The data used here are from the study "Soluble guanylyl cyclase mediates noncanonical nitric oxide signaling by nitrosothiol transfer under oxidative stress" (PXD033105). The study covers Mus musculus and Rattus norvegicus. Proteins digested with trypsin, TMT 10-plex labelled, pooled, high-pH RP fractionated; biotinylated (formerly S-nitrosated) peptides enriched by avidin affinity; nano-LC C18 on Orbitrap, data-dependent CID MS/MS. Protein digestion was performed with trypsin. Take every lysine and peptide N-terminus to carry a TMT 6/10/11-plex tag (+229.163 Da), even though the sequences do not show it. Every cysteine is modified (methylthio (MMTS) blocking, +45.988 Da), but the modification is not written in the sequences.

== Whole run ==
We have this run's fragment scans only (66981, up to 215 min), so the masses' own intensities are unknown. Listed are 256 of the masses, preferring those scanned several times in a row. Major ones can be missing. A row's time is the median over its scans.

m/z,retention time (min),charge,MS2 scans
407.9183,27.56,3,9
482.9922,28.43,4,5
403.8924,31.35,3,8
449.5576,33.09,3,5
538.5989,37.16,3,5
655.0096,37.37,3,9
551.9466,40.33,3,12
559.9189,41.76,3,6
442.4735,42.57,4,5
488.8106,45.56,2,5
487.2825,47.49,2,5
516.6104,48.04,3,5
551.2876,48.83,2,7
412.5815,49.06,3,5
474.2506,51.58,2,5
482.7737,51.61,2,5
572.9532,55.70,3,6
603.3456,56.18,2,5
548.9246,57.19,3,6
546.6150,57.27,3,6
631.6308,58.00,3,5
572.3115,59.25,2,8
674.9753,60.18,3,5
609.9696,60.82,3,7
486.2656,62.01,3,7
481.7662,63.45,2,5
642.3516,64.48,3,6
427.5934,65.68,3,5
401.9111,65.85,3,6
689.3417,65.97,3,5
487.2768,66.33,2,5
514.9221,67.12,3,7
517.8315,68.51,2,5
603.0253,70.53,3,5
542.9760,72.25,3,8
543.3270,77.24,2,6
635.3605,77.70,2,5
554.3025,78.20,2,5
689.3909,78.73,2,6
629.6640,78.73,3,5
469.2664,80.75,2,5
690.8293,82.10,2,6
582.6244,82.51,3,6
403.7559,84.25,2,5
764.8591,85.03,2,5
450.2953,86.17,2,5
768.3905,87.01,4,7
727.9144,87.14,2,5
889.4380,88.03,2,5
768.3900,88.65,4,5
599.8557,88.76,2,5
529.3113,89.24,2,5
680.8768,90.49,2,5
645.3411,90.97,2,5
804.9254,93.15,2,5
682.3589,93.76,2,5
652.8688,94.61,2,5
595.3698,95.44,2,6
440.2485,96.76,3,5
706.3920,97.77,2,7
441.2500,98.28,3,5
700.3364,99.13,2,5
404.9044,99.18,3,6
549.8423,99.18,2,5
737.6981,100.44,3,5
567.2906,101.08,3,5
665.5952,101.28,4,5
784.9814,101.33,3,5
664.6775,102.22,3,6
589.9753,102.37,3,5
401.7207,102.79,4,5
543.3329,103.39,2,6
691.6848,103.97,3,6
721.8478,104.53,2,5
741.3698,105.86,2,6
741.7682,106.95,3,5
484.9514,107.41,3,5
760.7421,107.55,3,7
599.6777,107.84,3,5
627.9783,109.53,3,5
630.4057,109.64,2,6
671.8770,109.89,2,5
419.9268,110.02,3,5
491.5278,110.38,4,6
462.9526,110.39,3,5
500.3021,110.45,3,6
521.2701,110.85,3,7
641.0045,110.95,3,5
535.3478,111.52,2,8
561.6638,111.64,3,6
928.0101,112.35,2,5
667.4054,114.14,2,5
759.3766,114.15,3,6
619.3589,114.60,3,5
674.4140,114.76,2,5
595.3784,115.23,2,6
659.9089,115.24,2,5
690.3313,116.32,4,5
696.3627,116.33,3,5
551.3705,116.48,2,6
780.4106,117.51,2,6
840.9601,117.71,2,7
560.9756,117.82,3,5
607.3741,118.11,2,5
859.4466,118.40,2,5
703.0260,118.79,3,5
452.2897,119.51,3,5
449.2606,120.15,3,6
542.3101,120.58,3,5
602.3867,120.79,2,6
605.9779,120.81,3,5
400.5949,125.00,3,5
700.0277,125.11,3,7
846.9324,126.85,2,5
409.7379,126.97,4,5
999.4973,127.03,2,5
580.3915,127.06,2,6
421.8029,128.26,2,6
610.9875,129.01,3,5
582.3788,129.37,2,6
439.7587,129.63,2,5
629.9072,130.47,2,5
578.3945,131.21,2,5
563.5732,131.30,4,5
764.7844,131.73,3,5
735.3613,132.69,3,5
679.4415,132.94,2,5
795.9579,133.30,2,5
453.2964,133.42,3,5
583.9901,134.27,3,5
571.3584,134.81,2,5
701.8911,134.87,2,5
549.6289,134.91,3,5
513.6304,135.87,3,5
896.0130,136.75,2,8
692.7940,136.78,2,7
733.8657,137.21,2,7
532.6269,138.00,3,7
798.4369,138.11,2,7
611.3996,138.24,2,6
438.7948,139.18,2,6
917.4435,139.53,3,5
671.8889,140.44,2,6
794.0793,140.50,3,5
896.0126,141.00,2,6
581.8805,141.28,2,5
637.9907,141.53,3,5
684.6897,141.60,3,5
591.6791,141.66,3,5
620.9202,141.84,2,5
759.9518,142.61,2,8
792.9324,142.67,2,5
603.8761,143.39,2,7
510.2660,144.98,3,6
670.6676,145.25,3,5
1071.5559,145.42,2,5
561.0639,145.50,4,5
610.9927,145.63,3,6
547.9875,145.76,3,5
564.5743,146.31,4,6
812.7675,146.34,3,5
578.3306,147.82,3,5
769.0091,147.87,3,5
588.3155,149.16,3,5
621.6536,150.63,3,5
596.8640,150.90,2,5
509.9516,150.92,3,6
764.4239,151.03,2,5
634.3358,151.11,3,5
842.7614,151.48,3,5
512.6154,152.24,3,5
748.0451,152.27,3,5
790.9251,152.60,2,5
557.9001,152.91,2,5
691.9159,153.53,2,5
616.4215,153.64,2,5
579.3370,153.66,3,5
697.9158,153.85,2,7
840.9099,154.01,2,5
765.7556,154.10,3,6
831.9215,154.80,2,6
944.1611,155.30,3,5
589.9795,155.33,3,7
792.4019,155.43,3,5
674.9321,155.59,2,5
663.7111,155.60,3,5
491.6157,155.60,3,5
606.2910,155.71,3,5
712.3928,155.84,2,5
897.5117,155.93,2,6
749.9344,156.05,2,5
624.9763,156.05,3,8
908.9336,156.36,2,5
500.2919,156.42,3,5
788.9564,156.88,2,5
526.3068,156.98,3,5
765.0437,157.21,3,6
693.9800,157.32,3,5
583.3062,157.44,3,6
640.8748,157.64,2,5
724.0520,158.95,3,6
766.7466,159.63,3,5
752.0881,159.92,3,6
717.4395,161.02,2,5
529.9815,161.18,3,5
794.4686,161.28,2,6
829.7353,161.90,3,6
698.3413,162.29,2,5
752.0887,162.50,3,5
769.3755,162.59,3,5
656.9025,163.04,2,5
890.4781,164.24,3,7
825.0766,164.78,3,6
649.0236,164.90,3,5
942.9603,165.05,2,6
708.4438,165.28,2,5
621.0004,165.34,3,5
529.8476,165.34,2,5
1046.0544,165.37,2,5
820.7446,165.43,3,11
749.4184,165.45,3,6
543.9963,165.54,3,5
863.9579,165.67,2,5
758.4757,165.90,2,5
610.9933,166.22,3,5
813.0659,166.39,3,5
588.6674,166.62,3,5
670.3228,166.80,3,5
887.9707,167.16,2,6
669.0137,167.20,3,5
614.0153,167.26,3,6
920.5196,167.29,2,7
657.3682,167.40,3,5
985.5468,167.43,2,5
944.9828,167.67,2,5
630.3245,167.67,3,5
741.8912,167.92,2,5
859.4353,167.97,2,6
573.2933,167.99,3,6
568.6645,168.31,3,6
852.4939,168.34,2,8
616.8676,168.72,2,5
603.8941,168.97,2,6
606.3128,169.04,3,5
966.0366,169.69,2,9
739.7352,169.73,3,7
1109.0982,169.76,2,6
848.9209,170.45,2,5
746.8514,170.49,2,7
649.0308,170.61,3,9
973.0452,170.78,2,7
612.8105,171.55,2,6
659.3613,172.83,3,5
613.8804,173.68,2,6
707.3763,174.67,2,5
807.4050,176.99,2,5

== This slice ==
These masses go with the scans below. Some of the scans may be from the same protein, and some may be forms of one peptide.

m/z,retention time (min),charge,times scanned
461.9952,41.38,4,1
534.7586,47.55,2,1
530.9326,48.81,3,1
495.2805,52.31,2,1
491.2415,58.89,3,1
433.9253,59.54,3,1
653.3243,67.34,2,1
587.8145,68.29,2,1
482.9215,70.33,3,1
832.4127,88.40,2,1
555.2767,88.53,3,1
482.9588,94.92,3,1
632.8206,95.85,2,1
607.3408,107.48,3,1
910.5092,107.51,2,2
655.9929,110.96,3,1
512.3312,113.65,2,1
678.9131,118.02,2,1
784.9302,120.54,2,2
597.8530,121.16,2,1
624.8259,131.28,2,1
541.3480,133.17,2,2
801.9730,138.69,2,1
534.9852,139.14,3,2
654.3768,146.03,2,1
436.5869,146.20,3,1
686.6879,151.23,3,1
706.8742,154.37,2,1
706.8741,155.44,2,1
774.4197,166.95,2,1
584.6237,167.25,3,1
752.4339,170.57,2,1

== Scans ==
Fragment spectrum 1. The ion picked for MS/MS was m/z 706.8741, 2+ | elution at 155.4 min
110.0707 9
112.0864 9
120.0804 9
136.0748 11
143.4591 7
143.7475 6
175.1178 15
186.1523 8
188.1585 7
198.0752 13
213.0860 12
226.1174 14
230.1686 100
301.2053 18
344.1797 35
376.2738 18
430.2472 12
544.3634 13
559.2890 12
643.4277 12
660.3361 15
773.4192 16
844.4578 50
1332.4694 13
Best match: AEETLAPQPDL
Estimated probability: 0.99
Fragment matches:
mz,ion
230.1686,whole tag
844.4578,b6
344.1797,y3
301.2053,b1
773.4192,b5
660.3361,b4
430.2472,b2
559.2890,b3

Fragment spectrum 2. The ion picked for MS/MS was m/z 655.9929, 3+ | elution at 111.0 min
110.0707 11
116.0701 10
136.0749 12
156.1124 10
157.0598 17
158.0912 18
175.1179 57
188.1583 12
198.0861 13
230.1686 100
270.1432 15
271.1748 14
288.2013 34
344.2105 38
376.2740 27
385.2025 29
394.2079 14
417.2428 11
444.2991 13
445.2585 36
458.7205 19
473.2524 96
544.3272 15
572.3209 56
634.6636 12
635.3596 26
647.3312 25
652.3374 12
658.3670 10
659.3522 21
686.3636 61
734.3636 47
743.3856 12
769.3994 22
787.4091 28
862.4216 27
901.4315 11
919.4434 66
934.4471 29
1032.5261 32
Best match: NEVNTM[Oxidation]LGQSTEELR
Estimated probability: 0.99
Fragment matches:
mz,ion
230.1686,whole tag
473.2524,b2
919.4434,y8
686.3636,b4
175.1179,y1
572.3209,b3
734.3636,y6
344.2105,b1
445.2585,a2
288.2013,y2
1032.5261,y9
934.4471,b6
787.4091,b5
862.4216,y7
647.3312,y5
769.3994,b5-H2O
158.0912,y1-NH3
544.3272,a3
271.1748,y2-NH3
634.6636,p-CH4SO(3+)
417.2428,y3
901.4315,y8-H2O
658.3670,a4

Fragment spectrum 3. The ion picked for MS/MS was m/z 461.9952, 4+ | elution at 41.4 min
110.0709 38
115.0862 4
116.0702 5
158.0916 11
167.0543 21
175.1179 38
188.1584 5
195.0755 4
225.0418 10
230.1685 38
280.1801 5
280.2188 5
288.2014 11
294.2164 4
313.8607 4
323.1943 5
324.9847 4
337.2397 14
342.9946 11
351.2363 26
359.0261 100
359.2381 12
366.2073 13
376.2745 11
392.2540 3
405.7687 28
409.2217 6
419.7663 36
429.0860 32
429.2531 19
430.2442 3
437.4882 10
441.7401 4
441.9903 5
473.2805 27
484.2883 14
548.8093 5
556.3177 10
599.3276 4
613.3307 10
Best match: KNHEEEM[Oxidation]NALR
Estimated probability: 0.99
Fragment matches:
mz,ion
175.1179,y1
230.1685,whole tag
110.0709,Imm-H
419.7663,b3(2+)
473.2805,y4
351.2363,b2(2+)
484.2883,b4(2+)
366.2073,b5(3+)
359.2381,y3
158.0916,y1-NH3
288.2014,y2
613.3307,b6(2+)
556.3177,y5-CH4SO
409.2217,b6(3+)
548.8093,b5(2+)
323.1943,b4(3+)
280.1801,b3(3+)
294.2164,b1(2+)

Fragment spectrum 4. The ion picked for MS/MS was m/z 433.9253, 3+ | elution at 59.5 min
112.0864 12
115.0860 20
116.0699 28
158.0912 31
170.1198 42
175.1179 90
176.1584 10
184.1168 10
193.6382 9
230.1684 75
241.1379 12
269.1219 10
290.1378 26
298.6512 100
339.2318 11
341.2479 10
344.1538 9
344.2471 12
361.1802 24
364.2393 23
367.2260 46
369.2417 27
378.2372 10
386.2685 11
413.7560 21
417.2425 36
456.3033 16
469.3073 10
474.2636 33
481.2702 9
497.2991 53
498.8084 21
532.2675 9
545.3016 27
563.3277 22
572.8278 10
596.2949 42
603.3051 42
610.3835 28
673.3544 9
Best match: RQLQAIGER
Estimated probability: 0.99
Fragment matches:
mz,ion
175.1179,y1
230.1684,whole tag
497.2991,b2-NH3
474.2636,y4
158.0912,y1-NH3
610.3835,b3-NH3
545.3016,y5
361.1802,y3
563.3277,b8(2+)
413.7560,b5(2+)
498.8084,b7(2+)
112.0864,Imm-R-NH3
386.2685,b1
378.2372,b4(2+)
193.6382,b1(2+)
673.3544,y6
344.1538,y3-NH3

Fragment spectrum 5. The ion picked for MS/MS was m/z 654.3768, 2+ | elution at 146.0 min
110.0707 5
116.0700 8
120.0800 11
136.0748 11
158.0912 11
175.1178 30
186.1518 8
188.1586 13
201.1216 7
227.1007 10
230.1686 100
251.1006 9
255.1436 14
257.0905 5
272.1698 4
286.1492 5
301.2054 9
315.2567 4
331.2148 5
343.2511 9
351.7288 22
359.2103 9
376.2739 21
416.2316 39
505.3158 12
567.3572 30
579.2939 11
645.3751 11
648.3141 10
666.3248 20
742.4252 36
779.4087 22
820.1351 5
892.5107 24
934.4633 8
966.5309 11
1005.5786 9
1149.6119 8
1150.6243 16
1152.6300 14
Best match: ADYSLILQR
Estimated probability: 0.99
Fragment matches:
mz,ion
230.1686,whole tag
416.2316,b2
175.1178,y1
779.4087,b5
666.3248,b4
579.2939,b3
645.3751,p-H2O(2+)
158.0912,y1-NH3
136.0748,Imm-Y
648.3141,b4-H2O
1005.5786,b7
301.2054,b1
286.1492,y2-NH3

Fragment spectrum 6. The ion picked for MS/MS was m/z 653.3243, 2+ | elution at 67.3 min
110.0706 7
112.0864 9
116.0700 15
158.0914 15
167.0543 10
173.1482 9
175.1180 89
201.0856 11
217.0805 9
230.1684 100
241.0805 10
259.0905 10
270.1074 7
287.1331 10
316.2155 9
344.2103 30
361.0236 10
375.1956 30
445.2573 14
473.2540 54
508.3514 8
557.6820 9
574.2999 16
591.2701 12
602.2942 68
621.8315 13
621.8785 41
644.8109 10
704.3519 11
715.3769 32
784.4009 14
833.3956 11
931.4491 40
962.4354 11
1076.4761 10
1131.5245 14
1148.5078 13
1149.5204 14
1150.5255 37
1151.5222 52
Best match: NEELSEAER
Estimated probability: 0.99
Fragment matches:
mz,ion
230.1684,whole tag
175.1180,y1
602.2942,b3
473.2540,b2
931.4491,b6
715.3769,b4
344.2103,b1
375.1956,y3
574.2999,a3
158.0914,y1-NH3
445.2573,a2
784.4009,b5-H2O
1131.5245,b8
591.2701,y5
833.3956,y7
704.3519,y6
962.4354,y8
201.0856,internal EA
241.0805,internal EE-H2O
259.0905,internal EE
644.8109,p-NH3(2+)
287.1331,y2-NH3
316.2155,a1
217.0805,internal SE
112.0864,Imm-R-NH3

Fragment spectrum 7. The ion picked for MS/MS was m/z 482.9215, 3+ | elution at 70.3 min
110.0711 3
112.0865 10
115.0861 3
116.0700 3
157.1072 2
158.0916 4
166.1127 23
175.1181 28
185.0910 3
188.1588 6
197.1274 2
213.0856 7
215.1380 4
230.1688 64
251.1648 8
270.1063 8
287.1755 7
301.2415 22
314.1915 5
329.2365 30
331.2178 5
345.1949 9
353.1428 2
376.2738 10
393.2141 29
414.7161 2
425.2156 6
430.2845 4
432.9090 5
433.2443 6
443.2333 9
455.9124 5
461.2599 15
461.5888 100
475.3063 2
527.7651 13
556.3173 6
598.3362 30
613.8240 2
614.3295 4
Best match: VPGDM[Oxidation]EIERR
Estimated probability: 0.99
Fragment matches:
mz,ion
461.5888,p-CH4SO(3+)
230.1688,whole tag
598.3362,b4
329.2365,b1
393.2141,y6-CH4SO(2+)
175.1181,y1
166.1127,y2(2+)
301.2415,a1
112.0865,Imm-R-NH3
443.2333,y3-NH3
270.1063,internal PGD
287.1755,y4(2+)
425.2156,y6(2+)
556.3173,y4-NH3
314.1915,y2-NH3
331.2178,y2
158.0916,y1-NH3
157.1072,y1-H2O

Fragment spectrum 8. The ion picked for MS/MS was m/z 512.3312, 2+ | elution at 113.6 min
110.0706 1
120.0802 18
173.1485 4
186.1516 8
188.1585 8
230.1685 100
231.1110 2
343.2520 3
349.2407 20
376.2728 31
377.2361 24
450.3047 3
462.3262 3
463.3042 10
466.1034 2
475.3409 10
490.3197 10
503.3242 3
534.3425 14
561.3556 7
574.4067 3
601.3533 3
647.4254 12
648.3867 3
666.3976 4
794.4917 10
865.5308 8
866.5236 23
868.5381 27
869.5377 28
Best match: none found

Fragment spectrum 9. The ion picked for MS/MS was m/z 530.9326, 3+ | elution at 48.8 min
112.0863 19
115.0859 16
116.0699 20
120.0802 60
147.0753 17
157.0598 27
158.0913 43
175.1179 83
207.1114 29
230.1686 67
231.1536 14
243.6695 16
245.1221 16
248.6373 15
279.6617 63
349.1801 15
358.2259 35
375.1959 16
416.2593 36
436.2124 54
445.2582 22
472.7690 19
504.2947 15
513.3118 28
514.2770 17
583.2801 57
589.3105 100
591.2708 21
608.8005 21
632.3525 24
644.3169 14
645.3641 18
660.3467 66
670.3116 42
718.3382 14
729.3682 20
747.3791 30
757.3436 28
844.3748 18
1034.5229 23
Compared with scan 6, this peptide measures about 285.14 Da heavier. The peaks in common include that scan's y1, y3 and y5.
Best match: ERNEELSEAER
Estimated probability: 0.90
Fragment matches:
mz,ion
175.1179,y1
230.1686,whole tag
158.0913,y1-NH3
591.2708,y5
608.8005,b8(2+)
112.0863,Imm-R-NH3
375.1959,y3
644.3169,b9(2+)

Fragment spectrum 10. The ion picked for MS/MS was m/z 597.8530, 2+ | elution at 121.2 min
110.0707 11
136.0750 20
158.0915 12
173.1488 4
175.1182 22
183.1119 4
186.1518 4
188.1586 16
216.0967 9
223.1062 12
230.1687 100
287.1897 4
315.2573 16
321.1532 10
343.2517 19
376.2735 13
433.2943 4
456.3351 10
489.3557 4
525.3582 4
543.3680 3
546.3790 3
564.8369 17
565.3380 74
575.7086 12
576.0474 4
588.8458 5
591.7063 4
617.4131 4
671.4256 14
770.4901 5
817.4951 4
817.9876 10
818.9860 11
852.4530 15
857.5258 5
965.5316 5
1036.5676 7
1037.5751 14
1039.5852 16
Best match: ILSQVSYR
Estimated probability: 0.99
Fragment matches:
mz,ion
230.1687,whole tag
175.1182,y1
136.0750,Imm-Y
343.2517,b1
315.2573,a1
852.4530,y7
671.4256,b4
158.0915,y1-NH3
456.3351,b2
321.1532,y2-NH3
588.8458,p-H2O(2+)
857.5258,b6
770.4901,b5
525.3582,b3-H2O
543.3680,b3

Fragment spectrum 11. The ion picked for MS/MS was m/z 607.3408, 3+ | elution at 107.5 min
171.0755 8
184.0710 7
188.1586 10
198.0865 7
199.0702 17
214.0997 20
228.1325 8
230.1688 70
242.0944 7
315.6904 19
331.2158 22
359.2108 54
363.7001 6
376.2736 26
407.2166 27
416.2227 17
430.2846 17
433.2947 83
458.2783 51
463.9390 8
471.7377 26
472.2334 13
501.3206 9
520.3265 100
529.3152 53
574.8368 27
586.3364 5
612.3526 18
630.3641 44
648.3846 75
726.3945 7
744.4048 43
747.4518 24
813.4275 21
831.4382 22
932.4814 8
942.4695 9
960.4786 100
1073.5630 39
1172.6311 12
Best match: EVATNSELVQSGK
Estimated probability: 0.99
Fragment matches:
mz,ion
520.3265,y3
960.4786,b7
433.2947,y2
648.3846,y4
230.1688,whole tag
359.2108,b1
529.3152,b3
458.2783,b2
630.3641,b4
744.4048,b5
1073.5630,b8
376.2736,y1
747.4518,y5
831.4382,b6
331.2158,a1
813.4275,b6-H2O
315.6904,y4-H2O(2+)
612.3526,b4-H2O
430.2846,a2
1172.6311,b9
501.3206,a3
942.4695,b7-H2O
932.4814,a7
228.1325,internal VQ
726.3945,b5-H2O

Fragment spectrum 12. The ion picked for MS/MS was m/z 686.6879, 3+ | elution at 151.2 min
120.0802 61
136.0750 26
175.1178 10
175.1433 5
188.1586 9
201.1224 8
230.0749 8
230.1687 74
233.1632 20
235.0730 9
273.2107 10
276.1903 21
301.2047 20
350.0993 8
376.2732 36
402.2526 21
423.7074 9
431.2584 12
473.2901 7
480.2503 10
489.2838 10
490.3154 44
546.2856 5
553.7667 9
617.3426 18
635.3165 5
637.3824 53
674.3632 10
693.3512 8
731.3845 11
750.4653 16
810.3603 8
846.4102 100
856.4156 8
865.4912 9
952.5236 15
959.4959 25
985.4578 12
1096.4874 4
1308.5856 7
Best match: ATSQGGDLM[Oxidation]SDLFNK
Estimated probability: 0.99
Fragment matches:
mz,ion
846.4102,b7
230.1687,whole tag
120.0802,Imm-F
637.3824,y3
490.3154,y2
376.2732,y1
959.4959,b8
402.2526,b2
301.2047,b1
617.3426,b4
750.4653,y4
952.5236,y6
731.3845,b6
489.2838,b3
674.3632,b5
273.2107,a1
235.0730,internal M[Oxidation]S
865.4912,y5
350.0993,internal M[Oxidation]SD
230.0749,internal GGD
473.2901,y2-NH3
1308.5856,b11

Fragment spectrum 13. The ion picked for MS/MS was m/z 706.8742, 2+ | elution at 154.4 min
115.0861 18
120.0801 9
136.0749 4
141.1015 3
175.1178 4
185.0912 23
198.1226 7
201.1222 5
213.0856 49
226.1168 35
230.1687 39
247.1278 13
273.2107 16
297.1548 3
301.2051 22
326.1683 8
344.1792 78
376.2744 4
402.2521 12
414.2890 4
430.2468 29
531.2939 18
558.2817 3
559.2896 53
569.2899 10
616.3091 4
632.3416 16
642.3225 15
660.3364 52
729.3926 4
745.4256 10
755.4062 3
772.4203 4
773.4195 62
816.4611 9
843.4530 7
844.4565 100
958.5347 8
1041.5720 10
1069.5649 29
Same precursor as scan 1. Recurring here: that scan's b1, b2, b3, b4, b5, b6 and y3.
Best match: AEETLAPQPDL
Estimated probability: 0.99
Fragment matches:
mz,ion
844.4565,b6
344.1792,y3
773.4195,b5
559.2896,b3
660.3364,b4
213.0856,internal PD
230.1687,whole tag
226.1168,internal PQ
1069.5649,b8
430.2468,b2
185.0912,internal PD-CO
301.2051,b1
531.2939,a3
632.3416,a4
273.2107,a1
642.3225,b4-H2O
247.1278,y2
402.2521,a2
569.2899,y5
745.4256,a5
1041.5720,a8
816.4611,a6
326.1683,y3-H2O
198.1226,internal PQ-CO
297.1548,internal APQ
755.4062,b5-H2O

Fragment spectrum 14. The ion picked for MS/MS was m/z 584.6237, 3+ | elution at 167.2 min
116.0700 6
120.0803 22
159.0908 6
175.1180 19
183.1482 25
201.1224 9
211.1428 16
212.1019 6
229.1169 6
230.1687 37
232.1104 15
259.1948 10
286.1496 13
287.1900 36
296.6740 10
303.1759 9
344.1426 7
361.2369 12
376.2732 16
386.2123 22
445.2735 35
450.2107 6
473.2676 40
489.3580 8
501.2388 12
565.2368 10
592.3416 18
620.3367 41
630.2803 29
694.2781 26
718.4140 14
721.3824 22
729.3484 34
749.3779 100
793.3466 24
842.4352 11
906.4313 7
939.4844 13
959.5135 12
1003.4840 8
Best match: GWFEPLVEDM[Oxidation]QR
Estimated probability: 0.99
Fragment matches:
mz,ion
749.3779,b4
620.3367,b3
473.2676,b2
230.1687,whole tag
287.1900,b1
445.2735,a2
729.3484,y6-CH4SO
630.2803,y5-CH4SO
694.2781,y5
183.1482,internal PL-CO
793.3466,y6
120.0803,Imm-F
386.2123,y3-CH4SO
721.3824,a4
175.1180,y1
592.3416,a3
211.1428,internal PL
939.4844,y8-CH4SO
286.1496,y2-NH3
959.5135,b6
501.2388,y4-CH4SO
842.4352,y7-CH4SO
565.2368,y4
259.1948,a1
201.1224,internal VE-CO
303.1759,y2
1003.4840,y8
906.4313,y7
344.1426,internal VED
450.2107,y3
159.0908,Imm-W
229.1169,internal VE

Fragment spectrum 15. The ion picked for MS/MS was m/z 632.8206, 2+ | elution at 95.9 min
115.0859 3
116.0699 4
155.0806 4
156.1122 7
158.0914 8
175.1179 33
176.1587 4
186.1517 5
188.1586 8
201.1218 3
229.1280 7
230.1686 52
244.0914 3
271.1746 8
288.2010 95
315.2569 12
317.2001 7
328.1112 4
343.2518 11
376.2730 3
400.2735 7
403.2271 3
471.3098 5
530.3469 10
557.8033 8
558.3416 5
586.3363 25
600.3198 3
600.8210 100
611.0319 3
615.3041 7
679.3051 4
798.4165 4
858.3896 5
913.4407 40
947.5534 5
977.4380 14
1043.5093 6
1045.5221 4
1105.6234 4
Best match: LGADM[Oxidation]EDLR
Estimated probability: 0.99
Fragment matches:
mz,ion
600.8210,p-CH4SO(2+)
288.2010,y2
230.1686,whole tag
913.4407,b7-CH4SO
175.1179,y1
586.3363,b4
977.4380,b7
315.2569,a1
343.2518,b1
158.0914,y1-NH3
271.1746,y2-NH3
400.2735,b2
615.3041,y5-CH4SO
858.3896,y8-CH4SO
471.3098,b3
558.3416,a4
679.3051,y5
798.4165,b6-CH4SO
403.2271,y3
244.0914,internal GAD

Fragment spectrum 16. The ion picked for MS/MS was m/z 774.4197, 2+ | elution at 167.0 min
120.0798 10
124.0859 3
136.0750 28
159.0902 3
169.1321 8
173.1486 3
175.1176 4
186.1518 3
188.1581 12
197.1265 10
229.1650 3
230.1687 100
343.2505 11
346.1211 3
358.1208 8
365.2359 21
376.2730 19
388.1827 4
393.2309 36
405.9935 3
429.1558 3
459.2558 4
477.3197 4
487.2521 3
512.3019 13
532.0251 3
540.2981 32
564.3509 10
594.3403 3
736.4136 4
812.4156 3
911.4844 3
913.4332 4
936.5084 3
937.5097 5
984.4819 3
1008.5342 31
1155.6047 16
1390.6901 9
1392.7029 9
Best match: YFPVCVSTK
Estimated probability: 0.99
Fragment matches:
mz,ion
230.1687,whole tag
393.2309,b1
540.2981,b2
1008.5342,y7
136.0750,Imm-Y
365.2359,a1
376.2730,y1
1155.6047,y8
512.3019,a2
564.3509,y3
120.0798,Imm-F
197.1265,internal PV
169.1321,internal PV-CO
477.3197,y2
736.4136,b4
911.4844,y6
984.4819,b6
812.4156,y5
346.1211,internal PVC

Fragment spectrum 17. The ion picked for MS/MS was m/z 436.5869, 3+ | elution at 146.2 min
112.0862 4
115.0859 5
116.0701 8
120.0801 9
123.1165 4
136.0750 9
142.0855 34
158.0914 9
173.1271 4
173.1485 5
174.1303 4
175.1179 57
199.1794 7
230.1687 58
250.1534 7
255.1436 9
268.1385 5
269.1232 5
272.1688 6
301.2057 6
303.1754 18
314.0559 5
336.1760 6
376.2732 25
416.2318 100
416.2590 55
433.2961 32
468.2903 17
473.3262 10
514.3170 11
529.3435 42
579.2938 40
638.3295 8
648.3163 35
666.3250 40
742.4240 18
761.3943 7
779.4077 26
The same neutral mass as scan 5, at another charge and at about the same time. The peaks in common include that scan's b1, b2, b3, b4, b5 and y1.
Best match: ADYSLILQR
Estimated probability: 0.99
Fragment matches:
mz,ion
416.2318,b2
230.1687,whole tag
175.1179,y1
416.2590,y3
529.3435,y4
579.2938,b3
666.3250,b4
648.3163,b4-H2O
779.4077,b5
303.1754,y2
136.0750,Imm-Y
158.0914,y1-NH3
638.3295,a4
761.3943,b5-H2O
301.2057,b1
112.0862,Imm-R-NH3

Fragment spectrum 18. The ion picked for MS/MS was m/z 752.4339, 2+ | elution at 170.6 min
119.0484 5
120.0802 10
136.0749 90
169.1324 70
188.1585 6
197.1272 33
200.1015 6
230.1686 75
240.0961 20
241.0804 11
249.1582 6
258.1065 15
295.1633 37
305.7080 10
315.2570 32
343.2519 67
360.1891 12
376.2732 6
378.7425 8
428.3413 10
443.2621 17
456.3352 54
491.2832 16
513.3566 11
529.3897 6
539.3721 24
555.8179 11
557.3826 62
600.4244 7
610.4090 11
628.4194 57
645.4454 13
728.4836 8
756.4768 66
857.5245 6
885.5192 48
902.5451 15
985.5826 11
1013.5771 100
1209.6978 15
Best match: LLTAQEQPVYI
Estimated probability: 0.99
Fragment matches:
mz,ion
1013.5771,b7
136.0749,Imm-Y
230.1686,whole tag
169.1324,internal PV-CO
343.2519,b1
756.4768,b5
557.3826,b3
628.4194,b4
456.3352,b2
885.5192,b6
295.1633,y2
197.1272,internal PV
315.2570,a1
539.3721,b3-H2O
240.0961,internal QE-H2O
491.2832,y4
1209.6978,b9
258.1065,internal QE
360.1891,internal PVY
610.4090,b4-H2O
985.5826,a7
428.3413,a2
728.4836,a5
600.4244,a4
529.3897,a3
857.5245,a6
200.1015,internal AQ

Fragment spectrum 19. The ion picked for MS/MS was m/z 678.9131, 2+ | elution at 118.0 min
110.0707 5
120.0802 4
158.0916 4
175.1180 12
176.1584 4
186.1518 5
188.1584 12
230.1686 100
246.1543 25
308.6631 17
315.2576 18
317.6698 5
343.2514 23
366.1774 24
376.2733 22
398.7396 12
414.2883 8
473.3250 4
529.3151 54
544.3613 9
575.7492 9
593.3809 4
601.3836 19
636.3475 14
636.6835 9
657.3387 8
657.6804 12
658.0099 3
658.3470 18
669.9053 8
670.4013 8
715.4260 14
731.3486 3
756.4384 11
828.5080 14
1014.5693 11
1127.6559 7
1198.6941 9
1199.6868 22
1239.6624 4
Best match: LADINGPAK
Estimated probability: 0.99
Fragment matches:
mz,ion
230.1686,whole tag
529.3151,b3
343.2514,b1
376.2733,y1
601.3836,y4
315.2576,a1
715.4260,y5
828.5080,y6
756.4384,b5
1014.5693,y8
544.3613,y3
670.4013,p-NH3(2+)
414.2883,b2
669.9053,p-H2O(2+)

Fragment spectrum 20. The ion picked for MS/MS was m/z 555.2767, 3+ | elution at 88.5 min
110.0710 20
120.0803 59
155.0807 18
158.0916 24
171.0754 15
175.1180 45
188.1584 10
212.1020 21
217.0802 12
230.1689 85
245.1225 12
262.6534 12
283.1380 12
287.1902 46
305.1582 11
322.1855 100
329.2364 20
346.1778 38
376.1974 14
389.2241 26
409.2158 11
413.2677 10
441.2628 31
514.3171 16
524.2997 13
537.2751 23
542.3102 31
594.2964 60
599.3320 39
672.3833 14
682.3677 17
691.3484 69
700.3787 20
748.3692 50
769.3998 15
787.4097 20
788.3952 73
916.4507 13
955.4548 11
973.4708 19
Best match: GPGTGTSEGPGGAFSR
Estimated probability: 0.99
Fragment matches:
mz,ion
230.1689,whole tag
691.3484,y7
594.2964,y6
120.0803,Imm-F
748.3692,y8
287.1902,b1
175.1180,y1
599.3320,b5
346.1778,y7(2+)
441.2628,b3
542.3102,b4
158.0916,y1-NH3
537.2751,y5
212.1020,internal GPG
700.3787,b6
787.4097,b7
973.4708,b9
155.0807,internal PG
682.3677,b6-H2O
514.3171,a4
769.3998,b7-H2O
672.3833,a6
916.4507,b8
524.2997,b4-H2O
217.0802,internal SE
245.1225,y2-NH3
283.1380,internal PGGA
409.2158,y3
955.4548,b9-H2O
413.2677,a3

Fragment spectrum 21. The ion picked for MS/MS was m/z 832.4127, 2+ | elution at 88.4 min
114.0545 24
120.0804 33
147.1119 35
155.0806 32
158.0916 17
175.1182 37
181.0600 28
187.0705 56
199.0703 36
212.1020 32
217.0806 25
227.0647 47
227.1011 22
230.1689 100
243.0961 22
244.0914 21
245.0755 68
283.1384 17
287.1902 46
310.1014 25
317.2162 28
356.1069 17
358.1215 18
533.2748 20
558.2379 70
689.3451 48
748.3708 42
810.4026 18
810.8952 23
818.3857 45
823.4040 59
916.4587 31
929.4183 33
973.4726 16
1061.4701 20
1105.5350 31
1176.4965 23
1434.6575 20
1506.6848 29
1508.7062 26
Same neutral mass as scan 20, in a different charge state and at about the same time. The peaks in common include scan 20's b1, b8, b9, y1 and y8.
Best match: GPGTGTSEGPGGAFSR
Estimated probability: 0.90
Fragment matches:
mz,ion
230.1689,whole tag
823.4040,p-H2O(2+)
287.1902,b1
748.3708,y8
175.1182,y1
120.0804,Imm-F
212.1020,internal GPG
916.4587,b8
283.1384,internal PGGA
158.0916,y1-NH3
973.4726,b9

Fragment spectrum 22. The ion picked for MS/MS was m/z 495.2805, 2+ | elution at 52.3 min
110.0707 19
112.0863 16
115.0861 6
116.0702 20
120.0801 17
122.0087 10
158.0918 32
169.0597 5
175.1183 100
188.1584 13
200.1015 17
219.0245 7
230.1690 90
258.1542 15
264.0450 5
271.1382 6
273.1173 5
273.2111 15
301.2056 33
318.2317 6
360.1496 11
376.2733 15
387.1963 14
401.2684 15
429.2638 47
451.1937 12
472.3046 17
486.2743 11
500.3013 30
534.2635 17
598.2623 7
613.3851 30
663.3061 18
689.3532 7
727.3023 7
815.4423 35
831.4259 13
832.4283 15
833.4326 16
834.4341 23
Best match: AQALSDR
Estimated probability: 0.95
Fragment matches:
mz,ion
175.1183,y1
230.1690,whole tag
429.2638,b2
815.4423,b6
301.2056,b1
158.0918,y1-NH3
613.3851,b4
500.3013,b3
200.1015,internal QA
472.3046,a3
112.0863,Imm-R-NH3
401.2684,a2
273.2111,a1
486.2743,p-H2O(2+)
360.1496,y3-NH3
689.3532,y6
273.1173,y2-NH3

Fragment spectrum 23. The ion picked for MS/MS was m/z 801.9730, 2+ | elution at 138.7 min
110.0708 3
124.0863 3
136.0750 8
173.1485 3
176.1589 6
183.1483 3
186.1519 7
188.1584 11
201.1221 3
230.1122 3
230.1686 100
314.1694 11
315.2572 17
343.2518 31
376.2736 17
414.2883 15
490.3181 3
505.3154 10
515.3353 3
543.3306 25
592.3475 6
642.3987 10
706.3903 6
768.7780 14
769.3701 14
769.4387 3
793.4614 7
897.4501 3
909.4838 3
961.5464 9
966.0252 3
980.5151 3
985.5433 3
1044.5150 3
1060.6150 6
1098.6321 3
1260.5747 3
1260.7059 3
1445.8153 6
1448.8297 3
Best match: LAEVTQNIEK
Estimated probability: 0.99
Fragment matches:
mz,ion
230.1686,whole tag
343.2518,b1
543.3306,b3
315.2572,a1
376.2736,y1
414.2883,b2
642.3987,b4
505.3154,y2
961.5464,y6
793.4614,p-NH3(2+)
1060.6150,y7
201.1221,internal VT
985.5433,b7
1098.6321,b8
230.1122,internal TQ
515.3353,a3

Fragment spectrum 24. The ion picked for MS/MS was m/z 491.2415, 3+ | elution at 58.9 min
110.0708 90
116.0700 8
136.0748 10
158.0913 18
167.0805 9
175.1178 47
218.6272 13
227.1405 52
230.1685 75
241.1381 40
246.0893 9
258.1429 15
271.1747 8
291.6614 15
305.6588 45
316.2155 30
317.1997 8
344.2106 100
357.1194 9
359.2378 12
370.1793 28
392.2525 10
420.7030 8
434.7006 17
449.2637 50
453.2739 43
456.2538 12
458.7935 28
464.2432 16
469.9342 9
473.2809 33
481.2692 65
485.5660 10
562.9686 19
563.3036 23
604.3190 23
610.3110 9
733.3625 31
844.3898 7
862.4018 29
Compared with scan 3, the neutral mass is about 373.25 Da lighter. Shared peaks include that scan's y1, y3 and y4.
Best match: NHEEEMNALR
Estimated probability: 0.99
Fragment matches:
mz,ion
344.2106,b1
110.0708,Imm-H
230.1685,whole tag
481.2692,b2
175.1178,y1
305.6588,b3(2+)
453.2739,a2
241.1381,b2(2+)
473.2809,y4
733.3625,y6
316.2155,a1
862.4018,y7
370.1793,b4(2+)
604.3190,y5
158.0913,y1-NH3
434.7006,b5(2+)
464.2432,b2-NH3
359.2378,y3
456.2538,y4-NH3
485.5660,p-NH3(3+)
610.3110,b3
246.0893,internal MN
271.1747,y2-NH3
844.3898,y7-H2O

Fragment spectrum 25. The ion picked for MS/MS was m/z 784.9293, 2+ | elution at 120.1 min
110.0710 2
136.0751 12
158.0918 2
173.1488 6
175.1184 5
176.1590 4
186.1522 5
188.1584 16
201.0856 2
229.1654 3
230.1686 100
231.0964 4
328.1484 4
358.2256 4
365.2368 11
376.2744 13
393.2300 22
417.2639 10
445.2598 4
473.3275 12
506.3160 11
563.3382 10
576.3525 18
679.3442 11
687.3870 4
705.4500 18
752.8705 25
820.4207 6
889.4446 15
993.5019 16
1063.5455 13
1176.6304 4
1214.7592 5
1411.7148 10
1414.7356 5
Best match: YIGSVEDAEK
Estimated probability: 0.99
Fragment matches:
mz,ion
230.1686,whole tag
393.2300,b1
576.3525,y3
993.5019,b7
376.2744,y1
1063.5455,y8
136.0751,Imm-Y
365.2368,a1
506.3160,b2
563.3382,b3
820.4207,y5
1176.6304,y9
Probably mixed in: AGSLESDGCPK [z=2] - b2 358.2256, b3 445.2598, y2 473.3275, y4 679.3442, b5 687.3870, b7 889.4446

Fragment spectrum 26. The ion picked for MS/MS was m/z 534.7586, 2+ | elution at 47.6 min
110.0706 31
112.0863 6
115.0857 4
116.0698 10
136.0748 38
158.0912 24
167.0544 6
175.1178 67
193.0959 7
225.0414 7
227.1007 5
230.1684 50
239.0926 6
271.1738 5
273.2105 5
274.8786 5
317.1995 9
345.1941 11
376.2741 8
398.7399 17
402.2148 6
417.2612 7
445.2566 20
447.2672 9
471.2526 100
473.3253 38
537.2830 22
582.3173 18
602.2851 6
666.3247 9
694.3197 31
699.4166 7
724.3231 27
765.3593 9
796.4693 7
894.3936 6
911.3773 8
Best match: DGYEAER
Estimated probability: 0.95
Fragment matches:
mz,ion
175.1178,y1
230.1684,whole tag
136.0748,Imm-Y
694.3197,b4
724.3231,y6
158.0912,y1-NH3
537.2830,a3
345.1941,b1
765.3593,b5
666.3247,a4
317.1995,a1
894.3936,b6
112.0863,Imm-R-NH3
402.2148,b2

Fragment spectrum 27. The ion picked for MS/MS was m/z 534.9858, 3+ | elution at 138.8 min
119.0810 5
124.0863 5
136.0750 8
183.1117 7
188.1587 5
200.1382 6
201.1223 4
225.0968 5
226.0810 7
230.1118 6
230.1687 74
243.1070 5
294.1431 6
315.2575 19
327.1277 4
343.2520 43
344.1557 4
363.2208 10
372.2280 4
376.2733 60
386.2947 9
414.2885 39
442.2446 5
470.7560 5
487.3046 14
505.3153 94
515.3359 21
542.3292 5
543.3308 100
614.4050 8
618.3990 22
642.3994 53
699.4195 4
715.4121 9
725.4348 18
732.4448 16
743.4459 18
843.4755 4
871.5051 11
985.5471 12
The same neutral mass as scan 23, at another charge and at about the same time. The peaks in common include scan 23's b1, b2, b3, b4, b7, y1 and y2.
Best match: LAEVTQNIEK
Estimated probability: 0.99
Fragment matches:
mz,ion
543.3308,b3
505.3153,y2
230.1687,whole tag
376.2733,y1
642.3994,b4
343.2520,b1
414.2885,b2
618.3990,y3
515.3359,a3
315.2575,a1
725.4348,b5-H2O
743.4459,b5
732.4448,y4
487.3046,y2-H2O
985.5471,b7
871.5051,b6
715.4121,y4-NH3
386.2947,a2
614.4050,a4
183.1117,internal VT-H2O
230.1118,internal TQ
243.1070,internal QN
843.4755,y5-NH3
201.1223,internal VT
344.1557,internal TQN

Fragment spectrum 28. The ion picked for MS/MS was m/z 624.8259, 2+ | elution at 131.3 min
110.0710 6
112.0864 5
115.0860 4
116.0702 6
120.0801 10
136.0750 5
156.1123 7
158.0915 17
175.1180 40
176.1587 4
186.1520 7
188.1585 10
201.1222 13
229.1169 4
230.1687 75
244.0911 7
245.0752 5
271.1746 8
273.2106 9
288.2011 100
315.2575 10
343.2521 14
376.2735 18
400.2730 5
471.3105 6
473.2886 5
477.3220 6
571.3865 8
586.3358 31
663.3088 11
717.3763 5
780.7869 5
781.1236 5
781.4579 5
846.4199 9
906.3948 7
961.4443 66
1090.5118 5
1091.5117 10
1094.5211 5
Relative to scan 15, this peptide measures about 15.99 Da lighter. The peaks in common include scan 15's b1, b2, b3, b4, y1 and y2. Shifted by that mass: that scan's b7 to 961.4443, y5 to 663.3088.
Best match: LGADMEDLR
Estimated probability: 0.99
Fragment matches:
mz,ion
288.2011,y2
230.1687,whole tag
961.4443,b7
175.1180,y1
586.3358,b4
158.0915,y1-NH3
343.2521,b1
201.1222,internal DL-CO
663.3088,y5
315.2575,a1
846.4199,b6
271.1746,y2-NH3
906.3948,y8
244.0911,internal GAD
471.3105,b3
400.2730,b2
717.3763,b5
112.0864,Imm-R-NH3
245.0752,internal ED
229.1169,internal DL

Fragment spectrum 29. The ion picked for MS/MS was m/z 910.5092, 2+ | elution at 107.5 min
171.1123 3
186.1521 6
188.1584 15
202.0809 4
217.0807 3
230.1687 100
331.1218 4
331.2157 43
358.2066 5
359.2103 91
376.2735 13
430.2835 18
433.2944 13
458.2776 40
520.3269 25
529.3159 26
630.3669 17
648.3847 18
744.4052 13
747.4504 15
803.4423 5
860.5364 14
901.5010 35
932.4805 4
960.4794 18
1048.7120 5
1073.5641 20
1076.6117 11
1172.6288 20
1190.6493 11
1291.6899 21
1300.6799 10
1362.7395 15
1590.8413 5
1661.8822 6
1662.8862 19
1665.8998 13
Same neutral mass as scan 11, at another charge and at about the same time. Shared peaks include that scan's b7, b8, b9, y1, y2, y3, y4 and y5.
Best match: EVATNSELVQSGK
Estimated probability: 0.99
Fragment matches:
mz,ion
230.1687,whole tag
359.2103,b1
331.2157,a1
458.2776,b2
901.5010,p-H2O(2+)
529.3159,b3
520.3269,y3
1291.6899,y10
1172.6288,b9
1073.5641,b8
648.3847,y4
960.4794,b7
430.2835,a2
630.3669,b4
1362.7395,y11
747.4504,y5
860.5364,y6
744.4052,b5
376.2735,y1
433.2944,y2
1076.6117,y8
1190.6493,y9
1300.6799,b10
932.4805,a7
331.1218,internal NSE
202.0809,internal NS
171.1123,internal VA
217.0807,internal SE

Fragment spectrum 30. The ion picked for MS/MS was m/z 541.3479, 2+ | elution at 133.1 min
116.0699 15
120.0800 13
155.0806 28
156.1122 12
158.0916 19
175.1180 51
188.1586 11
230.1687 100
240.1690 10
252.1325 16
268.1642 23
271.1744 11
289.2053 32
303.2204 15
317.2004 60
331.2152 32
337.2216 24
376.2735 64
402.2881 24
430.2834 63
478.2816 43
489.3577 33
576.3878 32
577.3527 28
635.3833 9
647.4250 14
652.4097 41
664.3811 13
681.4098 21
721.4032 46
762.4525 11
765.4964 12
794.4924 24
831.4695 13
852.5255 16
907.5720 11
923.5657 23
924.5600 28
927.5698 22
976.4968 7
Best match: SLPPGLLR
Estimated probability: 0.98
Fragment matches:
mz,ion
230.1687,whole tag
430.2834,b2
317.2004,b1
175.1180,y1
652.4097,y6
289.2053,a1
402.2881,a2
794.4924,b6
268.1642,internal PGL
681.4098,b5
158.0916,y1-NH3
252.1325,internal PPG
765.4964,y7
271.1744,y2-NH3
907.5720,b7
635.3833,y6-NH3

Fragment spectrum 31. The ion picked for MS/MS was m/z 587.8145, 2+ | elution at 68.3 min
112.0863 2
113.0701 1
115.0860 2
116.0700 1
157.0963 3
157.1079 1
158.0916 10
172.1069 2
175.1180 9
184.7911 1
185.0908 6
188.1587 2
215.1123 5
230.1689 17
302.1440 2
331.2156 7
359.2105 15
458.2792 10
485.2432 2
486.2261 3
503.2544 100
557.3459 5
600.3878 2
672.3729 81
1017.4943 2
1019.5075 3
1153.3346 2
Best match: EVVDPSSGR
Estimated probability: 0.98
Fragment matches:
mz,ion
503.2544,y5
672.3729,b4
230.1689,whole tag
359.2105,b1
458.2792,b2
158.0916,y1-NH3
175.1180,y1
331.2156,a1
185.0908,internal PS
557.3459,b3
215.1123,y2-NH3
486.2261,y5-NH3
157.0963,internal PS-CO
112.0863,Imm-R-NH3
302.1440,y3-NH3
485.2432,y5-H2O
157.1079,y1-H2O

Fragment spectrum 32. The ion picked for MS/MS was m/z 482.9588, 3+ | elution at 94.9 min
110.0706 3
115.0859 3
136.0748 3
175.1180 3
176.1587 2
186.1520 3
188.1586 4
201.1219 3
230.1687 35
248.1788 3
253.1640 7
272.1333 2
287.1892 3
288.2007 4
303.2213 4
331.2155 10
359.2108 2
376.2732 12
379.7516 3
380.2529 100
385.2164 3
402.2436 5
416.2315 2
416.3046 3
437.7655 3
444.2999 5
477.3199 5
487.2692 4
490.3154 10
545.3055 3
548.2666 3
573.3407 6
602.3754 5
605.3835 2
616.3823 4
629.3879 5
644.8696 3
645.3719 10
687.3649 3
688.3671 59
Best match: TIEDLRNK
Estimated probability: 0.99
Fragment matches:
mz,ion
380.2529,y4(2+)
688.3671,b4
230.1687,whole tag
376.2732,y1
331.2155,b1
490.3154,y2
573.3407,b3
629.3879,y3-NH3
444.2999,b2
303.2213,a1
385.2164,internal DLR
437.7655,y5(2+)
416.3046,a2

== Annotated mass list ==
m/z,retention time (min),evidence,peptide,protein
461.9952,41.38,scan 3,KNHEEEM[Oxidation]NALR,"KRT14 of Homo sapiens (or a close relative), a contaminant"
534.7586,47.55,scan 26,DGYEAER,Apba1
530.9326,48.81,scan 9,ERNEELSEAER,Cygb
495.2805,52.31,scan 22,AQALSDR,Apoe
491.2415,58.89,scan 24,NHEEEMNALR,"KRT14 of Homo sapiens (or a close relative), a contaminant"
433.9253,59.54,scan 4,RQLQAIGER,Washc1
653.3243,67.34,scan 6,NEELSEAER,Cygb
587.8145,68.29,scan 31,EVVDPSSGR,Washc1
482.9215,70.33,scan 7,VPGDM[Oxidation]EIERR,Cygb
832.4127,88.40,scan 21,GPGTGTSEGPGGAFSR,Washc1
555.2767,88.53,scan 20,GPGTGTSEGPGGAFSR,Washc1
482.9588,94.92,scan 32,TIEDLRNK,"KRT14 of Homo sapiens (or a close relative), a contaminant"
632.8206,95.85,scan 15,LGADM[Oxidation]EDLR,Apoe
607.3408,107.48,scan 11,EVATNSELVQSGK,"KRT14 of Homo sapiens (or a close relative), a contaminant"
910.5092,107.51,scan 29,EVATNSELVQSGK,"KRT14 of Homo sapiens (or a close relative), a contaminant"
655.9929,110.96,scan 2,NEVNTM[Oxidation]LGQSTEELR,Apoe
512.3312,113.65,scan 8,unknown,-
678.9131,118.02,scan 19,LADINGPAK,Pde3a (or a close relative)
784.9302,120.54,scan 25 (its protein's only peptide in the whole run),YIGSVEDAEK,Cdc40 (rests on one peptide)
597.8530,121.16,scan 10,ILSQVSYR,Pde3a
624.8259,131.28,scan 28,LGADMEDLR,Apoe
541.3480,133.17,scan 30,SLPPGLLR,Pde3a
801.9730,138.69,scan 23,LAEVTQNIEK,Fnbp1
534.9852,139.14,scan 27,LAEVTQNIEK,Fnbp1
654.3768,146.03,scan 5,ADYSLILQR,Fnbp1
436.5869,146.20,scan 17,ADYSLILQR,Fnbp1
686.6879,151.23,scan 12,ATSQGGDLM[Oxidation]SDLFNK,Washc1
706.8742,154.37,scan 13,AEETLAPQPDL,Pde3a
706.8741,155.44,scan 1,AEETLAPQPDL,Pde3a
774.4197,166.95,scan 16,YFPVCVSTK,Washc1
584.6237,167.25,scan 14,GWFEPLVEDM[Oxidation]QR,Apoe
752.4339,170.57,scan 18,LLTAQEQPVYI,Apba1

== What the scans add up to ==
- Scans 1, 10, 13, 19 and 30: 4 peptides of cGMP-inhibited 3',5'-cyclic phosphodiesterase 3A (Pde3a, Q62865, Rattus norvegicus). These scans cover residues 425-432, 710-717, 948-956 and 1131-1141 of its 1141 residues. 1 of the peptides could also come from a close relative.
- Scans 2, 14, 15, 22 and 28: 4 peptides of Apolipoprotein E (Apoe, P02650, Rattus norvegicus). These scans cover residues 114-122, 130-144, 217-223 and 273-284 of its 312 residues.
- Scans 3, 11, 24, 29 and 32: 4 peptides of Keratin, type I cytoskeletal 14 (KRT14, P02533, Homo sapiens), a common contaminant. These scans cover residues 168-175, 251-261 and 316-328 of its 472 residues. 3 of the peptides could also come from a close relative.
- Scans 4, 12, 16, 20, 21 and 31: 5 peptides of WASH complex subunit 1 (Washc1, B2RYF7, Rattus norvegicus). These scans cover residues 60-68, 141-149, 362-370, 409-423 and 435-450 of its 475 residues.
- Scans 5, 17, 23 and 27: 2 peptides of Formin-binding protein 1 (Fnbp1, Q8R511, Rattus norvegicus). These scans cover residues 188-196 and 457-466 of its 616 residues.
- Scans 6, 7 and 9: 3 peptides of Cytoglobin (Cygb, Q921A4, Rattus norvegicus). These scans cover residues 4-24 of its 190 residues.
- Scans 18 and 26: 2 peptides of Amyloid-beta A4 precursor protein-binding family A member 1 (Apba1, O35430, Rattus norvegicus). These scans cover residues 103-109 and 829-839 of its 839 residues.